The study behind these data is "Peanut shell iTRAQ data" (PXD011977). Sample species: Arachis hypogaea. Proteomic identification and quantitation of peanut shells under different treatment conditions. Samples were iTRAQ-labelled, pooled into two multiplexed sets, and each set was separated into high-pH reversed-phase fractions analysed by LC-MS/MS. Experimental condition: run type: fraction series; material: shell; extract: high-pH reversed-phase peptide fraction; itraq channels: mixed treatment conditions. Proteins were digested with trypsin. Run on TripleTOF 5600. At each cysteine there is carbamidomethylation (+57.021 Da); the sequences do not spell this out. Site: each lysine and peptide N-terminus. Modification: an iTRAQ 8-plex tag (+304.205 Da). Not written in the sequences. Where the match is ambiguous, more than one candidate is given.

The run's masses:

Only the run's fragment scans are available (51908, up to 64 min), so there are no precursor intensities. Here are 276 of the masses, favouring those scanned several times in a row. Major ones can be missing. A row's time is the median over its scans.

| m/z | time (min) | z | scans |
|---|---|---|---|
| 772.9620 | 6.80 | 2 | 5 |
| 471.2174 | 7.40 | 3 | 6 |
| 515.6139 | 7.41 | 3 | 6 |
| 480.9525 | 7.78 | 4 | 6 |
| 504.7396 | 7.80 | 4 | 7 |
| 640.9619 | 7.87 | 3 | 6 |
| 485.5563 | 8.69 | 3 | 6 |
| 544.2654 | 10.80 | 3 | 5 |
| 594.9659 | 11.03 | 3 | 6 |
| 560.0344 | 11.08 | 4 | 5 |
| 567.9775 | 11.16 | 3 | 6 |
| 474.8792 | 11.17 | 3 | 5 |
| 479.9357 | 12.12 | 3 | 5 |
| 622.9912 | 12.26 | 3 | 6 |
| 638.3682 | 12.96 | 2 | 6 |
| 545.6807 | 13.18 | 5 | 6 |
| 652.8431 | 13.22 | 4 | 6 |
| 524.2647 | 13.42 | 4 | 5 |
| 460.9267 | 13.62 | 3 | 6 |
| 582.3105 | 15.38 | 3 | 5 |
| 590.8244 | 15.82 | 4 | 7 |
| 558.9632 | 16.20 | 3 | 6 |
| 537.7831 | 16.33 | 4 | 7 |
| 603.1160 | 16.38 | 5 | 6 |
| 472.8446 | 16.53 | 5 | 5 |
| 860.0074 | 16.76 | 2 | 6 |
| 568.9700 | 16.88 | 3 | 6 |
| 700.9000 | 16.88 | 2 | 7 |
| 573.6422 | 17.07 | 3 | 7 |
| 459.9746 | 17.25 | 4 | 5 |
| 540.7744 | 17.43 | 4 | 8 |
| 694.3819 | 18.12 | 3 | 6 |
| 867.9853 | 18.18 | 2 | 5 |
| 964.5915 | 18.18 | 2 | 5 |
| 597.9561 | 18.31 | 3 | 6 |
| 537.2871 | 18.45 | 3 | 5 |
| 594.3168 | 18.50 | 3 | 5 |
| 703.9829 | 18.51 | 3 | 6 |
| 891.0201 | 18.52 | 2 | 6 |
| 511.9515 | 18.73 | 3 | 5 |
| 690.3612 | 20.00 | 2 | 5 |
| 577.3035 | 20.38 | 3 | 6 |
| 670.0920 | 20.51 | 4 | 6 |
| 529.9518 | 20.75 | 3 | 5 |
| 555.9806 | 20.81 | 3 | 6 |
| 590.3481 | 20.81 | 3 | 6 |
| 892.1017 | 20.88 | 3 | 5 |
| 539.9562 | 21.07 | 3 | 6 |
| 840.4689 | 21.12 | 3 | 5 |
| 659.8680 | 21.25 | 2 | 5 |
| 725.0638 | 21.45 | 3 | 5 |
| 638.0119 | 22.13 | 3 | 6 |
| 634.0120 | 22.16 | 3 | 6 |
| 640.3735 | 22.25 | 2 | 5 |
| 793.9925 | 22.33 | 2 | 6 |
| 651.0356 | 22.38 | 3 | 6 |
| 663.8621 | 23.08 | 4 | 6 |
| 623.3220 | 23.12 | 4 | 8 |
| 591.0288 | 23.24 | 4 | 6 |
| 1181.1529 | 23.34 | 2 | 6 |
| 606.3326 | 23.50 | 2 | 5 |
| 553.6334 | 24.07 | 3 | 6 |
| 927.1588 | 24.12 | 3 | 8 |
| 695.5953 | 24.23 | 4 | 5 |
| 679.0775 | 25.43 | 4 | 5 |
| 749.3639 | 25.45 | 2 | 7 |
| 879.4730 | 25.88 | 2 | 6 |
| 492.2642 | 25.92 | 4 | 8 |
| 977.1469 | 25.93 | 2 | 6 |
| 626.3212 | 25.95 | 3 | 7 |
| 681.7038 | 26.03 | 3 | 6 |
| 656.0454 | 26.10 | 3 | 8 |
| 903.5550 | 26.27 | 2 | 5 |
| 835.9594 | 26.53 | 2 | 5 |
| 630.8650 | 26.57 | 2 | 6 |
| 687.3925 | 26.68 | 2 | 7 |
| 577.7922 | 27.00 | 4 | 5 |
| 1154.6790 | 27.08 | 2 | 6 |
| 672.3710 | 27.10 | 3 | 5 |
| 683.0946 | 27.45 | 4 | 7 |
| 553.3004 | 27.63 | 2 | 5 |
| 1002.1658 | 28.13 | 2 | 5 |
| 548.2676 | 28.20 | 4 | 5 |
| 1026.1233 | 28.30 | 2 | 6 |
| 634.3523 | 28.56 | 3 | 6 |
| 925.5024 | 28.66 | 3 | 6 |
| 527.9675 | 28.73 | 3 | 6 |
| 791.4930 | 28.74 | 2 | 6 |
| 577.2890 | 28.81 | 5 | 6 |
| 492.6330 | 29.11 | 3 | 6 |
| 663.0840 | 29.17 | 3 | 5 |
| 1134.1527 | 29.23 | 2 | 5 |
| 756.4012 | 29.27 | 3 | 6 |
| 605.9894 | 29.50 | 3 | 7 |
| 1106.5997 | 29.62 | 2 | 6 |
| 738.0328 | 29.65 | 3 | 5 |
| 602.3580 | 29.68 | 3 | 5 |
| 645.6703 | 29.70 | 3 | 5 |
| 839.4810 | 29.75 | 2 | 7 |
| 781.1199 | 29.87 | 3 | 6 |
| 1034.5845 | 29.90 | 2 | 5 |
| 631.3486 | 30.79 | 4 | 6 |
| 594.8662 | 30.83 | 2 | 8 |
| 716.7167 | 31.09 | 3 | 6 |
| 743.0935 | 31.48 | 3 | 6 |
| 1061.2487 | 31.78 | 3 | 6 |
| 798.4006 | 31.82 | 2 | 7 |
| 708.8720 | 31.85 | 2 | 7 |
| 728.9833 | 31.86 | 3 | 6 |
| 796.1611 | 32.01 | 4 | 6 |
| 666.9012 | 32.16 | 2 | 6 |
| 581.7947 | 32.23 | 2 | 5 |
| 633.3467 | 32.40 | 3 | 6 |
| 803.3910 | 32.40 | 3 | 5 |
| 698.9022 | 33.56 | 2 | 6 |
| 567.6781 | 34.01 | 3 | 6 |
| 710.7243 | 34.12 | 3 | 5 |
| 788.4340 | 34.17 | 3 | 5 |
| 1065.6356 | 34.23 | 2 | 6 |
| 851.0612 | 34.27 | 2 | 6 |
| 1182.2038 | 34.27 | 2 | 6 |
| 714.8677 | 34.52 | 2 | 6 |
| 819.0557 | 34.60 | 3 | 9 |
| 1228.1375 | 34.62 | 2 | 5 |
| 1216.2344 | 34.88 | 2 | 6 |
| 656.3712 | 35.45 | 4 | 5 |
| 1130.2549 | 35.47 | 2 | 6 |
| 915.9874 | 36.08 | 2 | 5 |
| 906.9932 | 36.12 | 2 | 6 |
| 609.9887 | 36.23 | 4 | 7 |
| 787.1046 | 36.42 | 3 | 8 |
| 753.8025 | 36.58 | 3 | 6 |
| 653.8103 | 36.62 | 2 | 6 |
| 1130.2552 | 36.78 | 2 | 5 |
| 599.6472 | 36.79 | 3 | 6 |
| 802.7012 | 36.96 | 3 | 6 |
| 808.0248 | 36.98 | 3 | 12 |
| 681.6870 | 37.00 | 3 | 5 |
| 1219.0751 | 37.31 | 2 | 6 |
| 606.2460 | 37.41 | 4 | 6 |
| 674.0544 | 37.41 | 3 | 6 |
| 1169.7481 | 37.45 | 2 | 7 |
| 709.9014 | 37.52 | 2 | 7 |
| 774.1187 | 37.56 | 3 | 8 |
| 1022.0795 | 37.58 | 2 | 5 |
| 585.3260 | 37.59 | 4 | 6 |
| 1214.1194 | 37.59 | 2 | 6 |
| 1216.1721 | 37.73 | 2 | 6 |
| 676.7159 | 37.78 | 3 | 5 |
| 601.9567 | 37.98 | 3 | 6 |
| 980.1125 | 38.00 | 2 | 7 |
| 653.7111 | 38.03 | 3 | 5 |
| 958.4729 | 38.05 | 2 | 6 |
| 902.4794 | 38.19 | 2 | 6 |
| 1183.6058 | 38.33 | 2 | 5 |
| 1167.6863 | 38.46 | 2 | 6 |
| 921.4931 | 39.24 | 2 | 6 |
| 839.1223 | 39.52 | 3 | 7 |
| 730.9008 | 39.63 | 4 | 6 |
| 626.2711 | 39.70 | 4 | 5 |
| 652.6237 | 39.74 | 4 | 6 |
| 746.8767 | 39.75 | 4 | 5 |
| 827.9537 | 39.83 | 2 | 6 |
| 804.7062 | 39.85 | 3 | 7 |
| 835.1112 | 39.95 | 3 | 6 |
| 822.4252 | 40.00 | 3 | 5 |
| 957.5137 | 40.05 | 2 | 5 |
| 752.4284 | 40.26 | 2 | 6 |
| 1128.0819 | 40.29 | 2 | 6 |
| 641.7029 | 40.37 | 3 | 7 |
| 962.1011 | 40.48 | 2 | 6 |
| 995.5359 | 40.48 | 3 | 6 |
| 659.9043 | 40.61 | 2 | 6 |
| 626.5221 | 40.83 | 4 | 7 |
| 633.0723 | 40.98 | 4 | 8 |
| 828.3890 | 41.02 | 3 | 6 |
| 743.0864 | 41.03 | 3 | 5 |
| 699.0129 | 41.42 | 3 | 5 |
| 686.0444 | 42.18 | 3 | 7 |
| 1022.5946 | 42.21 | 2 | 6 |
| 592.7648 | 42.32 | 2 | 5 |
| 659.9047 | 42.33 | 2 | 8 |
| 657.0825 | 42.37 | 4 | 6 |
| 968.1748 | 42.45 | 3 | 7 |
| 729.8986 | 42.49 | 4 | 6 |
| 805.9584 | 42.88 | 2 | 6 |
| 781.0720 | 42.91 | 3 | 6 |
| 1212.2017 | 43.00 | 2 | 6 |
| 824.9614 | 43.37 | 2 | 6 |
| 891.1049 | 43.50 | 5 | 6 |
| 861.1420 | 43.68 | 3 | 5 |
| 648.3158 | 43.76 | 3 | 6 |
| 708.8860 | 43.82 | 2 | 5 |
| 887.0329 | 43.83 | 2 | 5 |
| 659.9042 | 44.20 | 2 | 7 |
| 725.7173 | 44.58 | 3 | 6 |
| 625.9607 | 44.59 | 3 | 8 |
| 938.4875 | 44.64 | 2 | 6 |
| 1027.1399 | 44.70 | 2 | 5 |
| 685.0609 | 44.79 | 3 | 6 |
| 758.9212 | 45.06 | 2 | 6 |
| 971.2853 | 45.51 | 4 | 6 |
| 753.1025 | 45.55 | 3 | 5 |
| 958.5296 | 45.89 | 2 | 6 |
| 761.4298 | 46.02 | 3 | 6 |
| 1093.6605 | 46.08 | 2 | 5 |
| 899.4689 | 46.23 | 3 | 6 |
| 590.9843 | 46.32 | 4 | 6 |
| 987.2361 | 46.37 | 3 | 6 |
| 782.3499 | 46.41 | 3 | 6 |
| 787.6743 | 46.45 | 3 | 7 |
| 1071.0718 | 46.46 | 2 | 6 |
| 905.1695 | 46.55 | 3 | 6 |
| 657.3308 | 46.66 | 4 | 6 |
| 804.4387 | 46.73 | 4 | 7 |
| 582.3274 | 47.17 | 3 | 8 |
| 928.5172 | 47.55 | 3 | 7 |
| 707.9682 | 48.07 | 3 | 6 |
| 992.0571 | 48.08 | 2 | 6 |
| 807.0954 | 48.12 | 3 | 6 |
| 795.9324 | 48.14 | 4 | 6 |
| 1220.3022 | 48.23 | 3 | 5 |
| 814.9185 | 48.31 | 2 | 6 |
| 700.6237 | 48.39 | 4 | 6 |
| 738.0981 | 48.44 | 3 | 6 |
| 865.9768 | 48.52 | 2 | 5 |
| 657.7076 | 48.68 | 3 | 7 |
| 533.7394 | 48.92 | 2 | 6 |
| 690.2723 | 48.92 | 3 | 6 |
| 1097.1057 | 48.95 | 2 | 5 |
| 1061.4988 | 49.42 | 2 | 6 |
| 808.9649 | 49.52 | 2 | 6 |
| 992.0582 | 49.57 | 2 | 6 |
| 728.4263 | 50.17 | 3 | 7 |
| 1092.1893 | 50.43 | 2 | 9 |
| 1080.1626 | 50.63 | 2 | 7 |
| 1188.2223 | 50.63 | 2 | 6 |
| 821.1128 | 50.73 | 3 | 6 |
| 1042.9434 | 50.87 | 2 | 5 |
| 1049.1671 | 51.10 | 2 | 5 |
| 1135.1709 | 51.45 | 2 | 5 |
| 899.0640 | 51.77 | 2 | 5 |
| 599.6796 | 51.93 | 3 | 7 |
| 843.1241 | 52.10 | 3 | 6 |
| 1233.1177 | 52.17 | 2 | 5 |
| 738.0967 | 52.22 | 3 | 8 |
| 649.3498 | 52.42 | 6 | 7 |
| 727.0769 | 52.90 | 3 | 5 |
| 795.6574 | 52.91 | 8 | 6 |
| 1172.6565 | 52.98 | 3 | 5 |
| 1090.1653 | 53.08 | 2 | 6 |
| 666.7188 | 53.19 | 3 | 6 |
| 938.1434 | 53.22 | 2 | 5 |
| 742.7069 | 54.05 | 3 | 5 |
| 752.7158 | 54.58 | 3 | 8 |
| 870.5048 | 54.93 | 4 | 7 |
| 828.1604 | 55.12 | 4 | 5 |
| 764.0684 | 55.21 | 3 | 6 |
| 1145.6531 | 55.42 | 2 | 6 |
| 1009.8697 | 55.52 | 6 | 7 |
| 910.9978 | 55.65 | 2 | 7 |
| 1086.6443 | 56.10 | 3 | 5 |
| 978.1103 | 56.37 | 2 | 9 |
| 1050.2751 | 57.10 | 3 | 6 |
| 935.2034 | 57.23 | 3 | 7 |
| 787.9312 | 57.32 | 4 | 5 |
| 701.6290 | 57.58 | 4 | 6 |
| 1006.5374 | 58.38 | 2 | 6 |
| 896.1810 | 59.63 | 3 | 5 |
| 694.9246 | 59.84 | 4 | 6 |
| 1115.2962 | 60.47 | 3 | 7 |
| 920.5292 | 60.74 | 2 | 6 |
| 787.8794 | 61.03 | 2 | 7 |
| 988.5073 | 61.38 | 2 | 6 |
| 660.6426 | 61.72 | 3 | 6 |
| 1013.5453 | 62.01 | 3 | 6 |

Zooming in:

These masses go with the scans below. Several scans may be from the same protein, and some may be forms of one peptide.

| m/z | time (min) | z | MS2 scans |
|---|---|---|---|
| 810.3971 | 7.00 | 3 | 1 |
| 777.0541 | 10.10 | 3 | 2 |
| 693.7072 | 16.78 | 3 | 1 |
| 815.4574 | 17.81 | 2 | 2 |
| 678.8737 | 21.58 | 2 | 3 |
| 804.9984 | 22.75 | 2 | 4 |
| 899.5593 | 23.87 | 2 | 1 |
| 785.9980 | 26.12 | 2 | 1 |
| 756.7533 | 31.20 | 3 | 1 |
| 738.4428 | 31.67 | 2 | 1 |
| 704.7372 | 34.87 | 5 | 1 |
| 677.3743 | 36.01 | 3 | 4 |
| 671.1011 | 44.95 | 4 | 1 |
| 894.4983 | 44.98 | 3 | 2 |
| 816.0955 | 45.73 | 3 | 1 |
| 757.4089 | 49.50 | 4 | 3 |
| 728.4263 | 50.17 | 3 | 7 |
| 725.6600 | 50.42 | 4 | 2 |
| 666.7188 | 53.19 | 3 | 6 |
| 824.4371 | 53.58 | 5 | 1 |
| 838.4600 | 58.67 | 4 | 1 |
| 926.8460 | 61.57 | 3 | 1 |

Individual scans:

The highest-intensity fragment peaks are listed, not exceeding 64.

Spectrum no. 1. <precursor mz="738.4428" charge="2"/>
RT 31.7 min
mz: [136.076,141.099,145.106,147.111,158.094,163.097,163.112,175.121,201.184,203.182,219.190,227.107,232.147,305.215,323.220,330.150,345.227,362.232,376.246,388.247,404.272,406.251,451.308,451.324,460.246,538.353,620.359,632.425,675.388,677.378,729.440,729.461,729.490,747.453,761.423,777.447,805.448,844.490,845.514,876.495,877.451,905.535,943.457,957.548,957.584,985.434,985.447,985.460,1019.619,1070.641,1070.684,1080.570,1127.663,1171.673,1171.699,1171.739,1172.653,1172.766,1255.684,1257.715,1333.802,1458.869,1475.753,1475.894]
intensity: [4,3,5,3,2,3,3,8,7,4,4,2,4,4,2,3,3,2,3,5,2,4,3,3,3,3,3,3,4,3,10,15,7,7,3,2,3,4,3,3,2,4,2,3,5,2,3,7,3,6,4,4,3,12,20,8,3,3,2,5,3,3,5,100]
Labelled peaks:
ion	m/z
y1	175.12
y3	345.23
y7	729.46
y8	844.49
y9	957.58
y10	1070.64
b3	632.43
b4	747.45
b6	905.54
y1-NH3	158.09
b4-H2O	729.44
tag ion	305.22
Likeliest peptide: TLLDTGIIAVR
Probability correct: 99%
Lower-ranked matches: -
Protein: Bifunctional fucokinase/fucose pyrophosphorylase (Ahy_B06g081514, A0A444YLC5)

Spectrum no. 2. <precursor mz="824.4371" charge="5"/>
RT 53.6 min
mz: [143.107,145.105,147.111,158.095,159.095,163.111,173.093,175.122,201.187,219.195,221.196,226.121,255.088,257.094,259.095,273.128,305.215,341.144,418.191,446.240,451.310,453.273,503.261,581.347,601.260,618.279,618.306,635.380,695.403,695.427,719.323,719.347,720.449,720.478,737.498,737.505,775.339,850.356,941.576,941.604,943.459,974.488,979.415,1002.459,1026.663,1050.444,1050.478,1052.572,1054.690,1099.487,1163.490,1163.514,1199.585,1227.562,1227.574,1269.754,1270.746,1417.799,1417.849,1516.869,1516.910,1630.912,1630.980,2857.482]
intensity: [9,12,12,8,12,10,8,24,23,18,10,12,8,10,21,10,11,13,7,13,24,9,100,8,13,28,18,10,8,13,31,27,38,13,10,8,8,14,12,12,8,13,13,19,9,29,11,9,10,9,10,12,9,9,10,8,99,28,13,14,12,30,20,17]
Labelled peaks:
ion	m/z
y1	175.12
y4	446.24
y5	503.26
b1	737.51
b3	941.60
b4	1054.69
b6	1270.75
b7	1417.85
b8	1516.91
b9	1630.91
b19	2857.48
y1-NH3	158.10
internal PQD	341.14
internal PQDYDR	775.34
tag ion	305.22
Likeliest peptide: KFGITDFVNPQDYDRPVQQVIAEMTNGGVDR
Probability correct: 90%
Lower-ranked matches: -
Protein: Alcohol dehydrogenase 1 (Ahy_B02g060631, A0A445AIW1)

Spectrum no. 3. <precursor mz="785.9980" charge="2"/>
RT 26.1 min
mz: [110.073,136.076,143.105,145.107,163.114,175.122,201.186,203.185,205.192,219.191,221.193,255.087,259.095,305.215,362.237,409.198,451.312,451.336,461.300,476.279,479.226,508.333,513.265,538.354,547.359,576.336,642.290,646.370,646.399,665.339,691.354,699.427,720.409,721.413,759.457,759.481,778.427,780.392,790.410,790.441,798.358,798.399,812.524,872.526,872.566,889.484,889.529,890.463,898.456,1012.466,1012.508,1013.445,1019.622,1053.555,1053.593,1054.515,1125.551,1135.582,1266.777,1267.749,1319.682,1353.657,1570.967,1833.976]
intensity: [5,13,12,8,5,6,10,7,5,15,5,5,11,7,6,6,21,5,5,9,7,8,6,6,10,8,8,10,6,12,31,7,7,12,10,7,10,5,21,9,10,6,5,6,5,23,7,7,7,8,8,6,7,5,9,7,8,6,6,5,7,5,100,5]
Labelled peaks:
ion	m/z
y1	451.31
y3	699.43
y4	812.52
b1	362.24
b2	476.28
b4	646.37
b5	759.46
b6	872.57
b7	1019.62
a3	547.36
tag ion	305.22
Likeliest peptide: GNVALIFTK
Probability correct: 90%
Lower-ranked matches: -
Protein: 60S ribosomal protein L10P insertion domain-containing protein (Ahy_B06g084234, A0A444YRE4)

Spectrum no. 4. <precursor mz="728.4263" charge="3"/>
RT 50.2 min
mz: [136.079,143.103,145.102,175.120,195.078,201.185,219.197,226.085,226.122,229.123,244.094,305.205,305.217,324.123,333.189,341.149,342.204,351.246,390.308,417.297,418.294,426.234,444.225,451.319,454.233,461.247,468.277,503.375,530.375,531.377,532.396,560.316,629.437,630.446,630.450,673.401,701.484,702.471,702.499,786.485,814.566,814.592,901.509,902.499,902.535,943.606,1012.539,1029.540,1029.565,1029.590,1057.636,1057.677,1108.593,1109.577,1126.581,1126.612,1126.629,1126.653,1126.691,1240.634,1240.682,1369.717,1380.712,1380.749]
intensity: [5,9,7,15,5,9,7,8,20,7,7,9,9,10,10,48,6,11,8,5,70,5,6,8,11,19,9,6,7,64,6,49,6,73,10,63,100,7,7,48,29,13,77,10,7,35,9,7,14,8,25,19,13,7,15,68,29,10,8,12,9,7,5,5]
Labelled peaks:
ion	m/z
y1	175.12
y3	333.19
y4	461.25
y5	560.32
y6	673.40
y7	786.49
y8	901.51
y9	1029.57
y10	1126.63
y11	1240.68
y12	1369.72
b1	418.29
b2	531.38
b3	630.45
b4	701.48
b5	814.57
b6	943.61
b7	1057.64
y4-NH3	444.23
y9-NH3	1012.54
y10-H2O	1108.59
y10-NH3	1109.58
b10-NH3	1380.75
a1	390.31
internal EN	244.09
internal ENP	341.15
internal DII	342.20
internal IENP	454.23
Likeliest peptide: IIVAIENPQDIIVQSAR
Probability correct: 99%
Lower-ranked matches: -
Protein: Small ribosomal subunit protein uS2 (Ahy_A02g009213, A0A445EGC9)

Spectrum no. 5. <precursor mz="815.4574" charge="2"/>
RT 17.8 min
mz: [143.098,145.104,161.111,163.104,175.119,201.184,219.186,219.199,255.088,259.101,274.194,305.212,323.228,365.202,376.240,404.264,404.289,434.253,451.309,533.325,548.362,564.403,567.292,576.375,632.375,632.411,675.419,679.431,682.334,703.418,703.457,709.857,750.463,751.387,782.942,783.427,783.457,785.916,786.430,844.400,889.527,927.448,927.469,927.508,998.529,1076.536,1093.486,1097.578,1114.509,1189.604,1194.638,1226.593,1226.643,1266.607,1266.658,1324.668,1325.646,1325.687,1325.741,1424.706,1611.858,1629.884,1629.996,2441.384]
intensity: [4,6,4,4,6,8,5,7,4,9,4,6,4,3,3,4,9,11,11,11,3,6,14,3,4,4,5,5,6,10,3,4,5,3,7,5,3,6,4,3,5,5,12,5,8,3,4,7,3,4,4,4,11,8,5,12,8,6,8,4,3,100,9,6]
Labelled peaks:
ion	m/z
y1	175.12
y8	927.47
y10	1097.58
y11	1226.64
b1	404.29
b2	533.33
b4	703.42
tag ion	305.21
Likeliest peptide: VEVAPPQAMEVR
Probability correct: 90%
Lower-ranked matches: -
Protein: Alcohol dehydrogenase 1 (Ahy_B02g060631, A0A445AIW1)

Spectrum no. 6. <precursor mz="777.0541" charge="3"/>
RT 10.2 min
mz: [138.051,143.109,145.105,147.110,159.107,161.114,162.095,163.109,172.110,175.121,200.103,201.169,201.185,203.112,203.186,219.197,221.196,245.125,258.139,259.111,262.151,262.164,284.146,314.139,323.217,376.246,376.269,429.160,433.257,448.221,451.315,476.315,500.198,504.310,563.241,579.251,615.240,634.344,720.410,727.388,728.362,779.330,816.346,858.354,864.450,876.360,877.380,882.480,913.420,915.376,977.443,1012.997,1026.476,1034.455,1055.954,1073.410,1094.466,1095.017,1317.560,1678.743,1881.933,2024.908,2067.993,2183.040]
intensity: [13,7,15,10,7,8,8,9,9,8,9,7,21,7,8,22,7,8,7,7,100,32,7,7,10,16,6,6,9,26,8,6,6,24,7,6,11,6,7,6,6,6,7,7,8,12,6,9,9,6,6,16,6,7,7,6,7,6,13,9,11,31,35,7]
Labelled peaks:
ion	m/z
y1	175.12
y2	262.15
y4	448.22
y5	563.24
y7	779.33
y8	876.36
y17	1678.74
y18++	913.42
y19++	977.44
b1	376.25
b2	504.31
b12++	727.39
b16	1881.93
b18	2067.99
y2-NH3	245.13
y8-H2O	858.35
y13-NH3	1317.56
b3-NH3	634.34
b4-H2O	720.41
b6-H2O	864.45
a2	476.32
internal PSED	429.16
internal PSEDA	500.20
Likeliest peptide: AQFSSGLSASGRPSEDADSR
Probability correct: 90%
Lower-ranked matches: -
Protein: RRM domain-containing protein (Ahy_A08g040332, A0A445BZL7)

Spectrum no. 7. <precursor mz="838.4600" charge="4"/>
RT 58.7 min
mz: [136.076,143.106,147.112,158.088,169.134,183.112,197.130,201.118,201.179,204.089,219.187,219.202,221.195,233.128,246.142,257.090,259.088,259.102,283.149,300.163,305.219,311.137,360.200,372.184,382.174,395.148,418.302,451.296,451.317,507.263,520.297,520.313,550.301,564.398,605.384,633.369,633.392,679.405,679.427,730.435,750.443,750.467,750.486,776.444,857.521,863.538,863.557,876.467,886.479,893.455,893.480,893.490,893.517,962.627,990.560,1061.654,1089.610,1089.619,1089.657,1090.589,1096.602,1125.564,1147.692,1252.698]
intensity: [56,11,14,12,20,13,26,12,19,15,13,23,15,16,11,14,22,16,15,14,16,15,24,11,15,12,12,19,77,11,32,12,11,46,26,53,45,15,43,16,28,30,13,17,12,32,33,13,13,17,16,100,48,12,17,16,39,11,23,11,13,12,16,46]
Labelled peaks:
ion	m/z
y1	451.32
y2	564.40
y3	679.43
y4	750.47
y5	863.56
y6	962.63
y8	1147.69
b2	520.30
b3	633.39
b4	730.44
b5	893.49
b6	990.56
b7	1089.62
b8	1252.70
y10-NH3++	679.41
b5-NH3	876.47
a3	605.38
internal YF	311.14
internal YFA	382.17
Y immonium	136.08
Likeliest peptide: TNLPYPVYFAFEDDNINAVLADIK
Probability correct: 99%
Lower-ranked matches: -
Protein: Nicalin (Ahy_B03g068667, A0A445AAF9)

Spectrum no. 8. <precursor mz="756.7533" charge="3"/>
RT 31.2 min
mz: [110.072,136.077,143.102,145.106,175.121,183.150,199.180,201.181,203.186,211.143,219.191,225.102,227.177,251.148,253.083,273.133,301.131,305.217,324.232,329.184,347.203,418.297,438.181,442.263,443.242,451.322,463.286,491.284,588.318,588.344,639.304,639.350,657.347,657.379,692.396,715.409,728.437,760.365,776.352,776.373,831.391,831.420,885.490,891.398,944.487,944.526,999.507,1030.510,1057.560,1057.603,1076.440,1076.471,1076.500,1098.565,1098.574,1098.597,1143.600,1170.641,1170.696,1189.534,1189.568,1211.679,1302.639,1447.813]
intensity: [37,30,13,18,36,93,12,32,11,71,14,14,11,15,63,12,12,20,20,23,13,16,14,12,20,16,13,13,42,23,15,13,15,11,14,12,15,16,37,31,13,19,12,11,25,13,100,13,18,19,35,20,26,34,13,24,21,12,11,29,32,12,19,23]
Labelled peaks:
ion	m/z
y1	175.12
y4	588.32
y6	760.37
y7	831.42
y8	944.49
y9	1057.56
y10	1170.64
y12++	692.40
b1	442.26
b3	657.35
b3++	329.18
b5	885.49
b5++	443.24
b6	999.51
b7	1098.57
b8	1211.68
b3-H2O	639.35
H immonium	110.07
Y immonium	136.08
Likeliest peptide: HTNVENVLILAGDHLYR
Probability correct: 99%
Lower-ranked matches: -
Protein: Glucose-1-phosphate adenylyltransferase (Ahy_A03g016516, A0A445E3G2)

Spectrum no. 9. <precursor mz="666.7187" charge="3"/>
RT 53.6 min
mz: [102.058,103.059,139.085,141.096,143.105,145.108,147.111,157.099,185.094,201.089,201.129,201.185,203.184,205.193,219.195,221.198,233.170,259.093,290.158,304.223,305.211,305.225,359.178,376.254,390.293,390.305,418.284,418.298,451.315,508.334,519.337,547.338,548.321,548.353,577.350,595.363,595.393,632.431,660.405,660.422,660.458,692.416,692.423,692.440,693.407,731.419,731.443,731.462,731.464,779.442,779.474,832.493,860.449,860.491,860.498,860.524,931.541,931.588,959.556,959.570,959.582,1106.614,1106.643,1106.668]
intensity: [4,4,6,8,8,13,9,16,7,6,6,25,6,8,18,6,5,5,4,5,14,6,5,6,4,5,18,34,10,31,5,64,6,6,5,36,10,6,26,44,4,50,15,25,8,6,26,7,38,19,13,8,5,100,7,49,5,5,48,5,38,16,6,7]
Labelled peaks:
ion	m/z
y1	451.32
y2	508.33
y3	595.36
y4	692.42
y5	779.44
b1	418.30
b2	547.34
b3	660.42
b4	731.46
b5	860.50
b6	959.57
b7	1106.64
y3-H2O	577.35
a1	390.31
a2	519.34
a3	632.43
tag ion	305.21
Likeliest peptide: IELAEVFLSPSGK
Probability correct: 99%
Lower-ranked matches: -
Protein: Proteasome alpha-type subunits domain-containing protein (Ahy_B02g061349, A0A445AKS9)

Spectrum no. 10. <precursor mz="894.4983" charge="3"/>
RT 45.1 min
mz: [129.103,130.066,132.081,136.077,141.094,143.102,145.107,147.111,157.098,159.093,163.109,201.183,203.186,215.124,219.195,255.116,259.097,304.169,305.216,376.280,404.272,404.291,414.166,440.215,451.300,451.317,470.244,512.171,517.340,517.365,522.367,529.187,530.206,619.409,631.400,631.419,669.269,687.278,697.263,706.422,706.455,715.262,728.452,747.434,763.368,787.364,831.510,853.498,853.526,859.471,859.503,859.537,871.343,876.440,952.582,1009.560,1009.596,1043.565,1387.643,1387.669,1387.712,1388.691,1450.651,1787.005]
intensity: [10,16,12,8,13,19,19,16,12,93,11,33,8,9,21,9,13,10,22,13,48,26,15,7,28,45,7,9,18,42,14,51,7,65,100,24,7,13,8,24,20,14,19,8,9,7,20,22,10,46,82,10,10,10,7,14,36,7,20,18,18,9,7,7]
Labelled peaks:
ion	m/z
y1	451.32
y3	619.41
y5	853.50
y6	952.58
y7	1009.60
b2	517.37
b3	631.40
b4	728.45
b5	859.50
b10	1387.67
a1	376.28
a5	831.51
internal PSNDD	529.19
internal PSNDDW	715.26
W immonium	159.09
Likeliest peptide: VLNPMPSNDDWVGVFSPAK
Probability correct: 99%
Lower-ranked matches: -
Protein: Purple acid phosphatase (Ahy_A08g041228, A0A445C231)

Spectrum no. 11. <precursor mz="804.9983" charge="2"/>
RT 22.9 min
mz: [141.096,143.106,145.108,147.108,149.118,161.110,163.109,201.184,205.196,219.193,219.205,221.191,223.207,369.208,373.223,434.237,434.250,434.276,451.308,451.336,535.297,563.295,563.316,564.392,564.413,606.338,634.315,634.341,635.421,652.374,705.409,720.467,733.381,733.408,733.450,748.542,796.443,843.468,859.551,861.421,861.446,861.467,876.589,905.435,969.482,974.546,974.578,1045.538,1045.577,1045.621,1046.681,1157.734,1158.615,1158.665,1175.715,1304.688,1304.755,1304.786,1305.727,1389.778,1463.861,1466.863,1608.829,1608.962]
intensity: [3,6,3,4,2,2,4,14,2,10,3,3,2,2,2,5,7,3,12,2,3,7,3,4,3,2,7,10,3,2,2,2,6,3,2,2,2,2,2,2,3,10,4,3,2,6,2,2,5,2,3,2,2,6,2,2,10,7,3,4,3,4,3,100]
Labelled peaks:
ion	m/z
y2	564.41
y5	876.59
y7	1046.68
y8	1175.72
b1	434.25
b2	563.30
b3	634.34
b4	733.41
b5	861.47
b6	974.55
b7	1045.58
b8	1158.67
y5-NH3	859.55
y8-H2O	1157.73
b5-H2O	843.47
a2	535.30
a3	606.34
a4	705.41
Likeliest peptide: EEAVQLALK
Probability correct: 99%
Lower-ranked matches: -
Protein: Proteasome alpha-type subunits domain-containing protein (Ahy_B02g061349, A0A445AKS9)

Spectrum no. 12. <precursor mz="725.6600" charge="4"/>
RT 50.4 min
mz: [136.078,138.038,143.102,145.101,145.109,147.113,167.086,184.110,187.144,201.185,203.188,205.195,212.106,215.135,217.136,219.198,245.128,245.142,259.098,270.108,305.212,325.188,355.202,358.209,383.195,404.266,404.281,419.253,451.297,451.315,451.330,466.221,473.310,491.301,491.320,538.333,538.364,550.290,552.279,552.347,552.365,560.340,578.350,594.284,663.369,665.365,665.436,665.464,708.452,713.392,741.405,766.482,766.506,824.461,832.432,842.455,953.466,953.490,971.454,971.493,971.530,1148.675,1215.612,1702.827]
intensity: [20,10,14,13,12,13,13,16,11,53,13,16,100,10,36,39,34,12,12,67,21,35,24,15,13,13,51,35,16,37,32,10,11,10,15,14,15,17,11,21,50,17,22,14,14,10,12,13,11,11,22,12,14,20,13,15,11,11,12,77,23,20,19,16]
Labelled peaks:
ion	m/z
y1	451.32
y2	552.37
y4	766.51
y8	1148.68
b1	404.28
b2	491.32
b3	578.35
b4	741.41
b5	842.46
b6	971.49
b8	1215.61
b2-H2O	473.31
b3-H2O	560.34
b5-H2O	824.46
b6-H2O	953.49
internal PGD	270.11
internal PNL	325.19
internal PFL	358.21
internal PNLPGD	594.28
Y immonium	136.08
tag ion	305.21
Likeliest peptide: VSSYTEPFLVPNLPGDITLTK
Probability correct: 99%
Lower-ranked matches: -
Protein: Glycosyltransferase (Ahy_B02g057758, A0A445ACV5)

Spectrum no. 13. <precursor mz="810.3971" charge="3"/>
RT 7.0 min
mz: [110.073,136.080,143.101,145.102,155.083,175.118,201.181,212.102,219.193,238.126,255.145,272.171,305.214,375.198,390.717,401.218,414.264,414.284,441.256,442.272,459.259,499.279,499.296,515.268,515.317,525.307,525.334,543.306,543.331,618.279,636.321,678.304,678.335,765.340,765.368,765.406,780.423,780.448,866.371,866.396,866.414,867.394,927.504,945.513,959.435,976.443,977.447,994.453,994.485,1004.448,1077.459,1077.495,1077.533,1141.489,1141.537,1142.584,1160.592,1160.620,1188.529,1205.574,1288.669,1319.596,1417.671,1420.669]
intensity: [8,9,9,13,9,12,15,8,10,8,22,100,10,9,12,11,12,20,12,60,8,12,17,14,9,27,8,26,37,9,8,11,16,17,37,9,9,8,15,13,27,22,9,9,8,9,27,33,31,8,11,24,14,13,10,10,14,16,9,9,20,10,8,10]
Labelled peaks:
ion	m/z
y1	175.12
y2	272.17
y3	401.22
y6	765.34
y7	866.40
y8	994.45
y9	1141.49
b1	442.27
b6	945.51
b8	1160.59
b9	1288.67
y2-NH3	255.15
y8-H2O	976.44
y8-NH3	977.45
y9-CH4SO	1077.50
y11-CH4SO	1319.60
b2-H2O	525.31
b5-H2O	780.42
b5-H2O++	390.72
b6-H2O	927.50
b8-H2O	1142.58
b9-NH3++	636.32
b10-H2O	1417.67
a1	414.28
a2	515.32
internal PG	155.08
H immonium	110.07
tag ion	305.21
Likeliest peptide: HTPGTFTNQM[Oxidation]QTSYNEPR
Probability correct: 99%
Lower-ranked matches: -
Protein: Small ribosomal subunit protein uS2 (Ahy_A02g009213, A0A445EGC9)

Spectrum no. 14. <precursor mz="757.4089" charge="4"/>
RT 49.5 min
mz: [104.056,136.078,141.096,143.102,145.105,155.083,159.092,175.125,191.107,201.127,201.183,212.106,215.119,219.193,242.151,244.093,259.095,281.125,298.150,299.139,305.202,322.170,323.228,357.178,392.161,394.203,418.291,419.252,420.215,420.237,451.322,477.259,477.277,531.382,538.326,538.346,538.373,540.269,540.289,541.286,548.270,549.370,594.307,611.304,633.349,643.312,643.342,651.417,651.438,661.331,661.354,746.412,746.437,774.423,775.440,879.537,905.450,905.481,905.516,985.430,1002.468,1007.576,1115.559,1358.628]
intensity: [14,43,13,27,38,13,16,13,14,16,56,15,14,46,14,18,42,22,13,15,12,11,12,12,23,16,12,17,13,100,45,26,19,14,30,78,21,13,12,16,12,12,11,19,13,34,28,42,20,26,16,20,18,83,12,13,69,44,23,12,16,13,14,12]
Labelled peaks:
ion	m/z
y1	451.32
y2	538.35
y3	651.44
y5	879.54
b1	420.24
b2	477.26
b4	661.35
b5	774.42
b6	905.48
b4-H2O	643.34
a4	633.35
a5	746.44
internal IQD	357.18
Y immonium	136.08
Likeliest peptide: N[Deamidated]GPSLMPGGSLQAYNNIQDILSK
Probability correct: 90%
Lower-ranked matches: -
Protein: 6-phosphogluconate dehydrogenase, decarboxylating (Ahy_A04g020728, A0A445DIG0)

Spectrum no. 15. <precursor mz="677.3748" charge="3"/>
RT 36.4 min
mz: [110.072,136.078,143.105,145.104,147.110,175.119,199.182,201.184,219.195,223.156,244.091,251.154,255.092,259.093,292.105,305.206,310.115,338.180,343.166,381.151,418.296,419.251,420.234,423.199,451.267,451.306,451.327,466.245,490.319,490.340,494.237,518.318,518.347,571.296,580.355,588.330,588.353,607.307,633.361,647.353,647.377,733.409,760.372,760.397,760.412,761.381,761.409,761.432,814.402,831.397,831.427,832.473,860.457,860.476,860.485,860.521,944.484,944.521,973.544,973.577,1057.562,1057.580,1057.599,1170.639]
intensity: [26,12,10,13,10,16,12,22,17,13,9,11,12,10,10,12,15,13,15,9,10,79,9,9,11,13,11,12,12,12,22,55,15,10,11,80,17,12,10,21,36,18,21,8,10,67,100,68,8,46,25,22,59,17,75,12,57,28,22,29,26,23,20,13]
Against scan 8, the neutral mass is about 238.14 Da lighter. The peaks in common include scan 8's y1, y4, y6, y8 and y9.
Labelled peaks:
ion	m/z
y1	175.12
y2	338.18
y3	451.27
y4	588.33
y6	760.37
y7	831.40
y8	944.48
y9	1057.58
b1	419.25
b2	518.32
b3	647.38
b4	761.41
b5	860.48
b6	973.58
y4-NH3	571.30
a4	733.41
internal EN	244.09
internal GDH	310.12
internal AGDH	381.15
internal GDHL	423.20
H immonium	110.07
Y immonium	136.08
Likeliest peptide: NVENVLILAGDHLYR
Probability correct: 99%
Lower-ranked matches: -
Protein: Glucose-1-phosphate adenylyltransferase (Ahy_A03g016516, A0A445E3G2)

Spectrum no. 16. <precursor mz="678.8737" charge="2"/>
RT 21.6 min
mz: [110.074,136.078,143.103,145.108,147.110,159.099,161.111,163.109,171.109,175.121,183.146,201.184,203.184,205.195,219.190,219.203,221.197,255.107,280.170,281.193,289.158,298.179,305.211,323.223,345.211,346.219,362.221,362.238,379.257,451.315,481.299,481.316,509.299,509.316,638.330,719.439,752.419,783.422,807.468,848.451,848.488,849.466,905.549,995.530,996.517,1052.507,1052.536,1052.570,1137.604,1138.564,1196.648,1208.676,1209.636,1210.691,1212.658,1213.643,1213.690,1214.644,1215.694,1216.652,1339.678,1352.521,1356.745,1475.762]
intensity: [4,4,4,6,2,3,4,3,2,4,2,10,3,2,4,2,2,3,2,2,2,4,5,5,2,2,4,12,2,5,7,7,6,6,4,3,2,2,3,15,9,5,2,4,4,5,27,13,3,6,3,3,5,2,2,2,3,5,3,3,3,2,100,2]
Labelled peaks:
ion	m/z
y1	175.12
y2	289.16
y5	638.33
y7	848.45
y8	995.53
b1	362.24
b2	509.30
b4	719.44
b6	905.55
a2	481.30
Y immonium	136.08
tag ion	305.21
Likeliest peptide: GFPISVYNR
Probability correct: 99%
Lower-ranked matches: -
Protein: 6-phosphogluconate dehydrogenase, decarboxylating (Ahy_A04g020728, A0A445DIG0)

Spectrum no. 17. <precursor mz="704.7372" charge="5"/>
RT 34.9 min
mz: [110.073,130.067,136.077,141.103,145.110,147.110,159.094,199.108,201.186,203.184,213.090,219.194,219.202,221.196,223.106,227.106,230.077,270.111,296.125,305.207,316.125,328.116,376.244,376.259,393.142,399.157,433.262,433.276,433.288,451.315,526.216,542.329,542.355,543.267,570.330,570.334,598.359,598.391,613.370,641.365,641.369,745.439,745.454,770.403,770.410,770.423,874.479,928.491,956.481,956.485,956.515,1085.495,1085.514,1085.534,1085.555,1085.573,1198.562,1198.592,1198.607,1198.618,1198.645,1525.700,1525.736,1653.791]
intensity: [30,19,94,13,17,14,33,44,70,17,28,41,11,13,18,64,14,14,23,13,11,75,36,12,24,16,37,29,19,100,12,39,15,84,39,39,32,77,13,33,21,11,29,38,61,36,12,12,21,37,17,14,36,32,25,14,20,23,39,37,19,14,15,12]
Labelled peaks:
ion	m/z
y1	451.32
y2	598.39
y3	745.45
b1	376.24
b2	433.28
b3	570.33
b4	641.37
b5	770.41
b6	956.49
b7	1085.53
b7++	543.27
b8	1198.62
b11	1525.74
b13	1653.79
a3	542.33
a4	613.37
a6	928.49
internal ND	230.08
internal PDD	328.12
internal YND	393.14
H immonium	110.07
Y immonium	136.08
W immonium	159.09
Likeliest peptide: AGHAEWELPDDAGSYNDVPESTEFFK
Probability correct: 99%
Lower-ranked matches: -
Protein: Beta-amylase (Ahy_B03g067031, A0A445A5U4)

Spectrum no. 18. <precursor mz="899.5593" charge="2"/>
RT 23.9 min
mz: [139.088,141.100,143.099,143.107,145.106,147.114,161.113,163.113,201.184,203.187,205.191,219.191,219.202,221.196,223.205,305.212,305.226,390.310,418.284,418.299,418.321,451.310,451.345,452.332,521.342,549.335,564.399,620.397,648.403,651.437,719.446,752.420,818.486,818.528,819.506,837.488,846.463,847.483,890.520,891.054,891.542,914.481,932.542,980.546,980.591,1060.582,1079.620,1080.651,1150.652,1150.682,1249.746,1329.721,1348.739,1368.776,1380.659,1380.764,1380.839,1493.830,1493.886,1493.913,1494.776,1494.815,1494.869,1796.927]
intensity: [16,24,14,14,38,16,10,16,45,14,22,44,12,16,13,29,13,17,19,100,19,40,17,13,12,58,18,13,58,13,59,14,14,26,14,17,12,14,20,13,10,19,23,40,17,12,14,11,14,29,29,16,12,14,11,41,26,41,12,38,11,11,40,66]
Labelled peaks:
ion	m/z
y1	451.31
y2	564.40
y3	651.44
y7	1079.62
y8	1150.68
y9	1249.75
y10	1380.76
b1	418.30
b2	549.34
b3	648.40
b4	719.45
b6	932.54
a2	521.34
precursor-H2O++	890.52
tag ion	305.21
Likeliest peptide: IMVAVNQSSLK
Probability correct: 99%
Lower-ranked matches: -
Protein: UspA domain-containing protein (Ahy_A05g023440, A0A444YZ56)

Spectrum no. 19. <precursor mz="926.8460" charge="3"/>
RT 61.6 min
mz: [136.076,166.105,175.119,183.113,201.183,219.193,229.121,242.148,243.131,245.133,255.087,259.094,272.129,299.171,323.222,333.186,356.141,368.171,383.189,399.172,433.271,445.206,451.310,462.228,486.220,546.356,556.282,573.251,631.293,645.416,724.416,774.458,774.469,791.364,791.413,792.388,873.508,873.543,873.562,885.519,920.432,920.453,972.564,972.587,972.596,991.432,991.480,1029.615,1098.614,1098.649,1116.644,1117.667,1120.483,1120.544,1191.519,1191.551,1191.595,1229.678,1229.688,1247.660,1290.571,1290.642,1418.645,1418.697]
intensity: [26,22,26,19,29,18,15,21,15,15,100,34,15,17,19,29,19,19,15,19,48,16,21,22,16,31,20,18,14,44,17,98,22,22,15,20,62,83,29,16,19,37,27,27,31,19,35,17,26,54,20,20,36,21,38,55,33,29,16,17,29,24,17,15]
Labelled peaks:
ion	m/z
y1	175.12
y3	333.19
y4	462.23
y8	920.43
y9	991.48
y11	1191.55
y12	1290.64
y13	1418.70
b1	433.27
b2	546.36
b3	645.42
b4	774.47
b5	873.54
b6	972.60
b7	1029.62
b8	1116.64
y4-NH3	445.21
b8-H2O	1098.65
b9-H2O	1229.69
internal QVA	299.17
Likeliest peptide: QIVEVVGSMLQVAEAESLEEGTR
Probability correct: 99%
Lower-ranked matches: -
Protein: TOG domain-containing protein (Ahy_B06g084214, A0A444YRE2)

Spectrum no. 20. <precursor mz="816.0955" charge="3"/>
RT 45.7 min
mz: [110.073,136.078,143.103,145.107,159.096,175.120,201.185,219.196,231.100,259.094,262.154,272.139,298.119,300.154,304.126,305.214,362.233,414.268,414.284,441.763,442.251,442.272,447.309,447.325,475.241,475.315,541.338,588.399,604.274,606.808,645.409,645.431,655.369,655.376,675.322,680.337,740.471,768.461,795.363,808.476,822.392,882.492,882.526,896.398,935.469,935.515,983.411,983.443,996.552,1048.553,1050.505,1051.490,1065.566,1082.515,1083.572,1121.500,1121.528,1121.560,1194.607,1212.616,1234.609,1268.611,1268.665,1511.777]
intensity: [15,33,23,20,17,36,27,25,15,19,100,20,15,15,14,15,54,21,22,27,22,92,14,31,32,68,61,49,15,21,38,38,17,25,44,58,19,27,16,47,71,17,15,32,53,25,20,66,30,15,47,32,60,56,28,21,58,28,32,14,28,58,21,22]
Labelled peaks:
ion	m/z
y1	175.12
y3	475.24
y4	604.27
y5	675.32
y6	822.39
y7	935.47
y8	1050.51
y9	1121.53
y10	1234.61
b1	442.27
b2	541.34
b4	655.38
b5	768.46
b6	882.53
b6++	441.76
b7	996.55
b8	1083.57
b9	1212.62
b9++	606.81
b12	1511.78
y2-NH3	272.14
b8-H2O	1065.57
b9-H2O	1194.61
a1	414.28
a5	740.47
internal LAD	300.15
H immonium	110.07
tag ion	305.21
Likeliest peptide: HVGGLNNSELADIFAEWNR
Probability correct: 99%
Lower-ranked matches: -
Protein: 6-phosphogluconate dehydrogenase, decarboxylating (Ahy_A04g020728, A0A445DIG0)
Likely also present: GILGYTEDDVVSTDFVGDSR (3+, m/z 817.08): b2 475.32, b3 588.40, y6 680.34, y7 795.36, y9 983.44, y10 1082.52

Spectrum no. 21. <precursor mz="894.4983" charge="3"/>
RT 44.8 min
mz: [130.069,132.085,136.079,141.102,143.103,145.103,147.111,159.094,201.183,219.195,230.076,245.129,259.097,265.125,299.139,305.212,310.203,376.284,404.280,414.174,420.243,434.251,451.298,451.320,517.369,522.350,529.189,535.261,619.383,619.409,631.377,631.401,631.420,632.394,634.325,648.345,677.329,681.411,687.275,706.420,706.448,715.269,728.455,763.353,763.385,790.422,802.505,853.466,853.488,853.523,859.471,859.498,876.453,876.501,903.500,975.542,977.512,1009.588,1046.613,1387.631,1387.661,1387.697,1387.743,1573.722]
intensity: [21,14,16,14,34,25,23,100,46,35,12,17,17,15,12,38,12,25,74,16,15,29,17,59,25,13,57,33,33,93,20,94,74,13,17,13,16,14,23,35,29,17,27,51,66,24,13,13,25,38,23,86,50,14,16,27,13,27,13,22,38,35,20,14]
Same precursor as scan 10 and at about the same time. The peaks in common include scan 10's b2, b3, b4, b5, b10, y1, y3 and y7.
Labelled peaks:
ion	m/z
y1	451.32
y2	522.35
y3	619.41
y3++	310.20
y4	706.45
y5	853.52
y7	1009.59
b1	404.28
b2	517.37
b3	631.40
b4	728.46
b5	859.50
b10	1387.70
a1	376.28
internal PSNDD	529.19
internal PSNDDW	715.27
W immonium	159.09
tag ion	305.21
Likeliest peptide: VLNPMPSNDDWVGVFSPAK
Probability correct: 99%
Lower-ranked matches: -
Protein: Purple acid phosphatase (Ahy_A08g041228, A0A445C231)

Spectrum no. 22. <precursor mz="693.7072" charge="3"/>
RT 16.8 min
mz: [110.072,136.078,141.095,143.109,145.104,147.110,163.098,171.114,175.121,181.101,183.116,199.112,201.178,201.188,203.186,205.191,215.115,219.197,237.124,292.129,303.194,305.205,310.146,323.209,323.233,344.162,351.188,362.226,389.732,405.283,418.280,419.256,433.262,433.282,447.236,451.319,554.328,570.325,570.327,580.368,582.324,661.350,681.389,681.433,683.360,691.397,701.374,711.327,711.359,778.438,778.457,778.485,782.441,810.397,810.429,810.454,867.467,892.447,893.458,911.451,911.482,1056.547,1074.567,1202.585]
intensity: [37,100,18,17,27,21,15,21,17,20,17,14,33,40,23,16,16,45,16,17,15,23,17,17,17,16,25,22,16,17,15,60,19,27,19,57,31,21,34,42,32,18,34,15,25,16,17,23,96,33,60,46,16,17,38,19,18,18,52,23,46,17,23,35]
Labelled peaks:
ion	m/z
y1	451.32
y2	580.37
y4	778.46
y4++	389.73
b1	419.26
b2	582.32
b3	711.36
b4	810.43
b5	911.48
b7	1202.59
b5-H2O	893.46
b6-H2O	1056.55
a2	554.33
a3	683.36
Y immonium	136.08
Likeliest peptide: NYEVTYQVPTEK
Probability correct: 99%
Lower-ranked matches: -
Protein: PWWP domain-containing protein (Ahy_B09g098359, A0A444XR19)

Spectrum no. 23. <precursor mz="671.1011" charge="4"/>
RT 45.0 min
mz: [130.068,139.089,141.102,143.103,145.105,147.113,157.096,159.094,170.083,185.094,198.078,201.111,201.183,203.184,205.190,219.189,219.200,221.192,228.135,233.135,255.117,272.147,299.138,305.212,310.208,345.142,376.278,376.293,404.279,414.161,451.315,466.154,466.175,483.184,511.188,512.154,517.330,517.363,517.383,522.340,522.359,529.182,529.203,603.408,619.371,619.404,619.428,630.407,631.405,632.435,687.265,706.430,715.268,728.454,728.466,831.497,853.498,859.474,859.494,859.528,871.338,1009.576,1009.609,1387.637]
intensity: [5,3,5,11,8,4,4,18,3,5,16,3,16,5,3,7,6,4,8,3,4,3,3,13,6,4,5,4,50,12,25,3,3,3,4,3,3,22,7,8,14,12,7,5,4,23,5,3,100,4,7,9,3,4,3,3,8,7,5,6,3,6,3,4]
The same neutral mass as scan 10, in a different charge state and at about the same time. Shared peaks include scan 10's b2, b3, b4, b5, y1, y3, y5 and y7.
Labelled peaks:
ion	m/z
y1	451.32
y2	522.36
y3	619.40
y3++	310.21
y4	706.43
y5	853.50
y7	1009.61
b1	404.28
b2	517.36
b3	631.41
b4	728.47
b5	859.49
a1	376.29
a3	603.41
a5	831.50
internal VG	157.10
internal LN	228.14
internal PSND	414.16
internal PSNDD	529.18
internal PSNDDW	715.27
W immonium	159.09
tag ion	305.21
Likeliest peptide: VLNPMPSNDDWVGVFSPAK
Probability correct: 99%
Lower-ranked matches: -
Protein: Purple acid phosphatase (Ahy_A08g041228, A0A445C231)

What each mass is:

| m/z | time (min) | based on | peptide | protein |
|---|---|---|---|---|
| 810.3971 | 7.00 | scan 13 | HTPGTFTNQM[Oxidation]QTSYNEPR | Small ribosomal subunit protein uS2 (A0A445EGC9) |
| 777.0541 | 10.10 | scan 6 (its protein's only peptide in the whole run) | AQFSSGLSASGRPSEDADSR | RRM domain-containing protein (A0A445BZL7) (rests on one peptide) |
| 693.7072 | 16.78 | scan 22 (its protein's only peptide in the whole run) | NYEVTYQVPTEK | PWWP domain-containing protein (A0A444XR19) (rests on one peptide) |
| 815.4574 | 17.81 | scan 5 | VEVAPPQAMEVR | Alcohol dehydrogenase 1 (A0A445AIW1) |
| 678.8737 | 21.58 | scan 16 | GFPISVYNR | 6-phosphogluconate dehydrogenase, decarboxylating (A0A445DIG0) |
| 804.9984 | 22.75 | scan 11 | EEAVQLALK | Proteasome alpha-type subunits domain-containing protein (A0A445AKS9) |
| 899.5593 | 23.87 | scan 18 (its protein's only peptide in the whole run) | IMVAVNQSSLK | UspA domain-containing protein (A0A444YZ56) (rests on one peptide) |
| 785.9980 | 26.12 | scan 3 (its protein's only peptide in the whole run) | GNVALIFTK | 60S ribosomal protein L10P insertion domain-containing protein (A0A444YRE4) (rests on one peptide) |
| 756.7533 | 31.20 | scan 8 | HTNVENVLILAGDHLYR | Glucose-1-phosphate adenylyltransferase (A0A445E3G2) |
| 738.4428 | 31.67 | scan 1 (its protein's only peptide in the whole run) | TLLDTGIIAVR | Bifunctional fucokinase/fucose pyrophosphorylase (A0A444YLC5) (rests on one peptide) |
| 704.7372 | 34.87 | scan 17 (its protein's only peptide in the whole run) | AGHAEWELPDDAGSYNDVPESTEFFK | Beta-amylase (A0A445A5U4) (rests on one peptide) |
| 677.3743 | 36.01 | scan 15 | NVENVLILAGDHLYR | Glucose-1-phosphate adenylyltransferase (A0A445E3G2) |
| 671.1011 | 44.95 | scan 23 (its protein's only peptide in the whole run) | VLNPMPSNDDWVGVFSPAK | Purple acid phosphatase (A0A445C231) (rests on one peptide) |
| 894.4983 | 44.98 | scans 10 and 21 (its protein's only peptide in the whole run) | VLNPMPSNDDWVGVFSPAK | Purple acid phosphatase (A0A445C231) (rests on one peptide) |
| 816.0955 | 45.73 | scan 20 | HVGGLNNSELADIFAEWNR | 6-phosphogluconate dehydrogenase, decarboxylating (A0A445DIG0) |
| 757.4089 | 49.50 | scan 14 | N[Deamidated]GPSLMPGGSLQAYNNIQDILSK | 6-phosphogluconate dehydrogenase, decarboxylating (A0A445DIG0) |
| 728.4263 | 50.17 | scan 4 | IIVAIENPQDIIVQSAR | Small ribosomal subunit protein uS2 (A0A445EGC9) |
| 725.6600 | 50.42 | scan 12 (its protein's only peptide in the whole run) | VSSYTEPFLVPNLPGDITLTK | Glycosyltransferase (A0A445ACV5) (rests on one peptide) |
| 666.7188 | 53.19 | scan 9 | IELAEVFLSPSGK | Proteasome alpha-type subunits domain-containing protein (A0A445AKS9) |
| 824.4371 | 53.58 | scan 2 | KFGITDFVNPQDYDRPVQQVIAEMTNGGVDR | Alcohol dehydrogenase 1 (A0A445AIW1) |
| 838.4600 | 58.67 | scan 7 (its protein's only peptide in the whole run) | TNLPYPVYFAFEDDNINAVLADIK | Nicalin (A0A445AAF9) (rests on one peptide) |
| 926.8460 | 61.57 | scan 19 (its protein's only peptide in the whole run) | QIVEVVGSMLQVAEAESLEEGTR | TOG domain-containing protein (A0A444YRE2) (rests on one peptide) |

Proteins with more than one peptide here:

- Scans 2 and 5: 2 peptides of Alcohol dehydrogenase 1 (Ahy_B02g060631, A0A445AIW1). These scans cover residues 66-77 and 276-306 of its 418 residues.
- Scans 4 and 13: 2 peptides of Small ribosomal subunit protein uS2 (Ahy_A02g009213, A0A445EGC9). These scans cover residues 67-83 and 106-123 of its 666 residues.
- Scans 8 and 15: 2 peptides of Glucose-1-phosphate adenylyltransferase (Ahy_A03g016516, A0A445E3G2). These scans cover residues 199-215 of its 515 residues.
- Scans 9 and 11: 2 peptides of Proteasome alpha-type subunits domain-containing protein (Ahy_B02g061349, A0A445AKS9). These scans cover residues 267-275 and 291-303 of its 331 residues.
- Scans 14, 16 and 20: 3 peptides of 6-phosphogluconate dehydrogenase, decarboxylating (Ahy_A04g020728, A0A445DIG0). These scans cover residues 30-38, 143-165 and 212-230 of its 497 residues.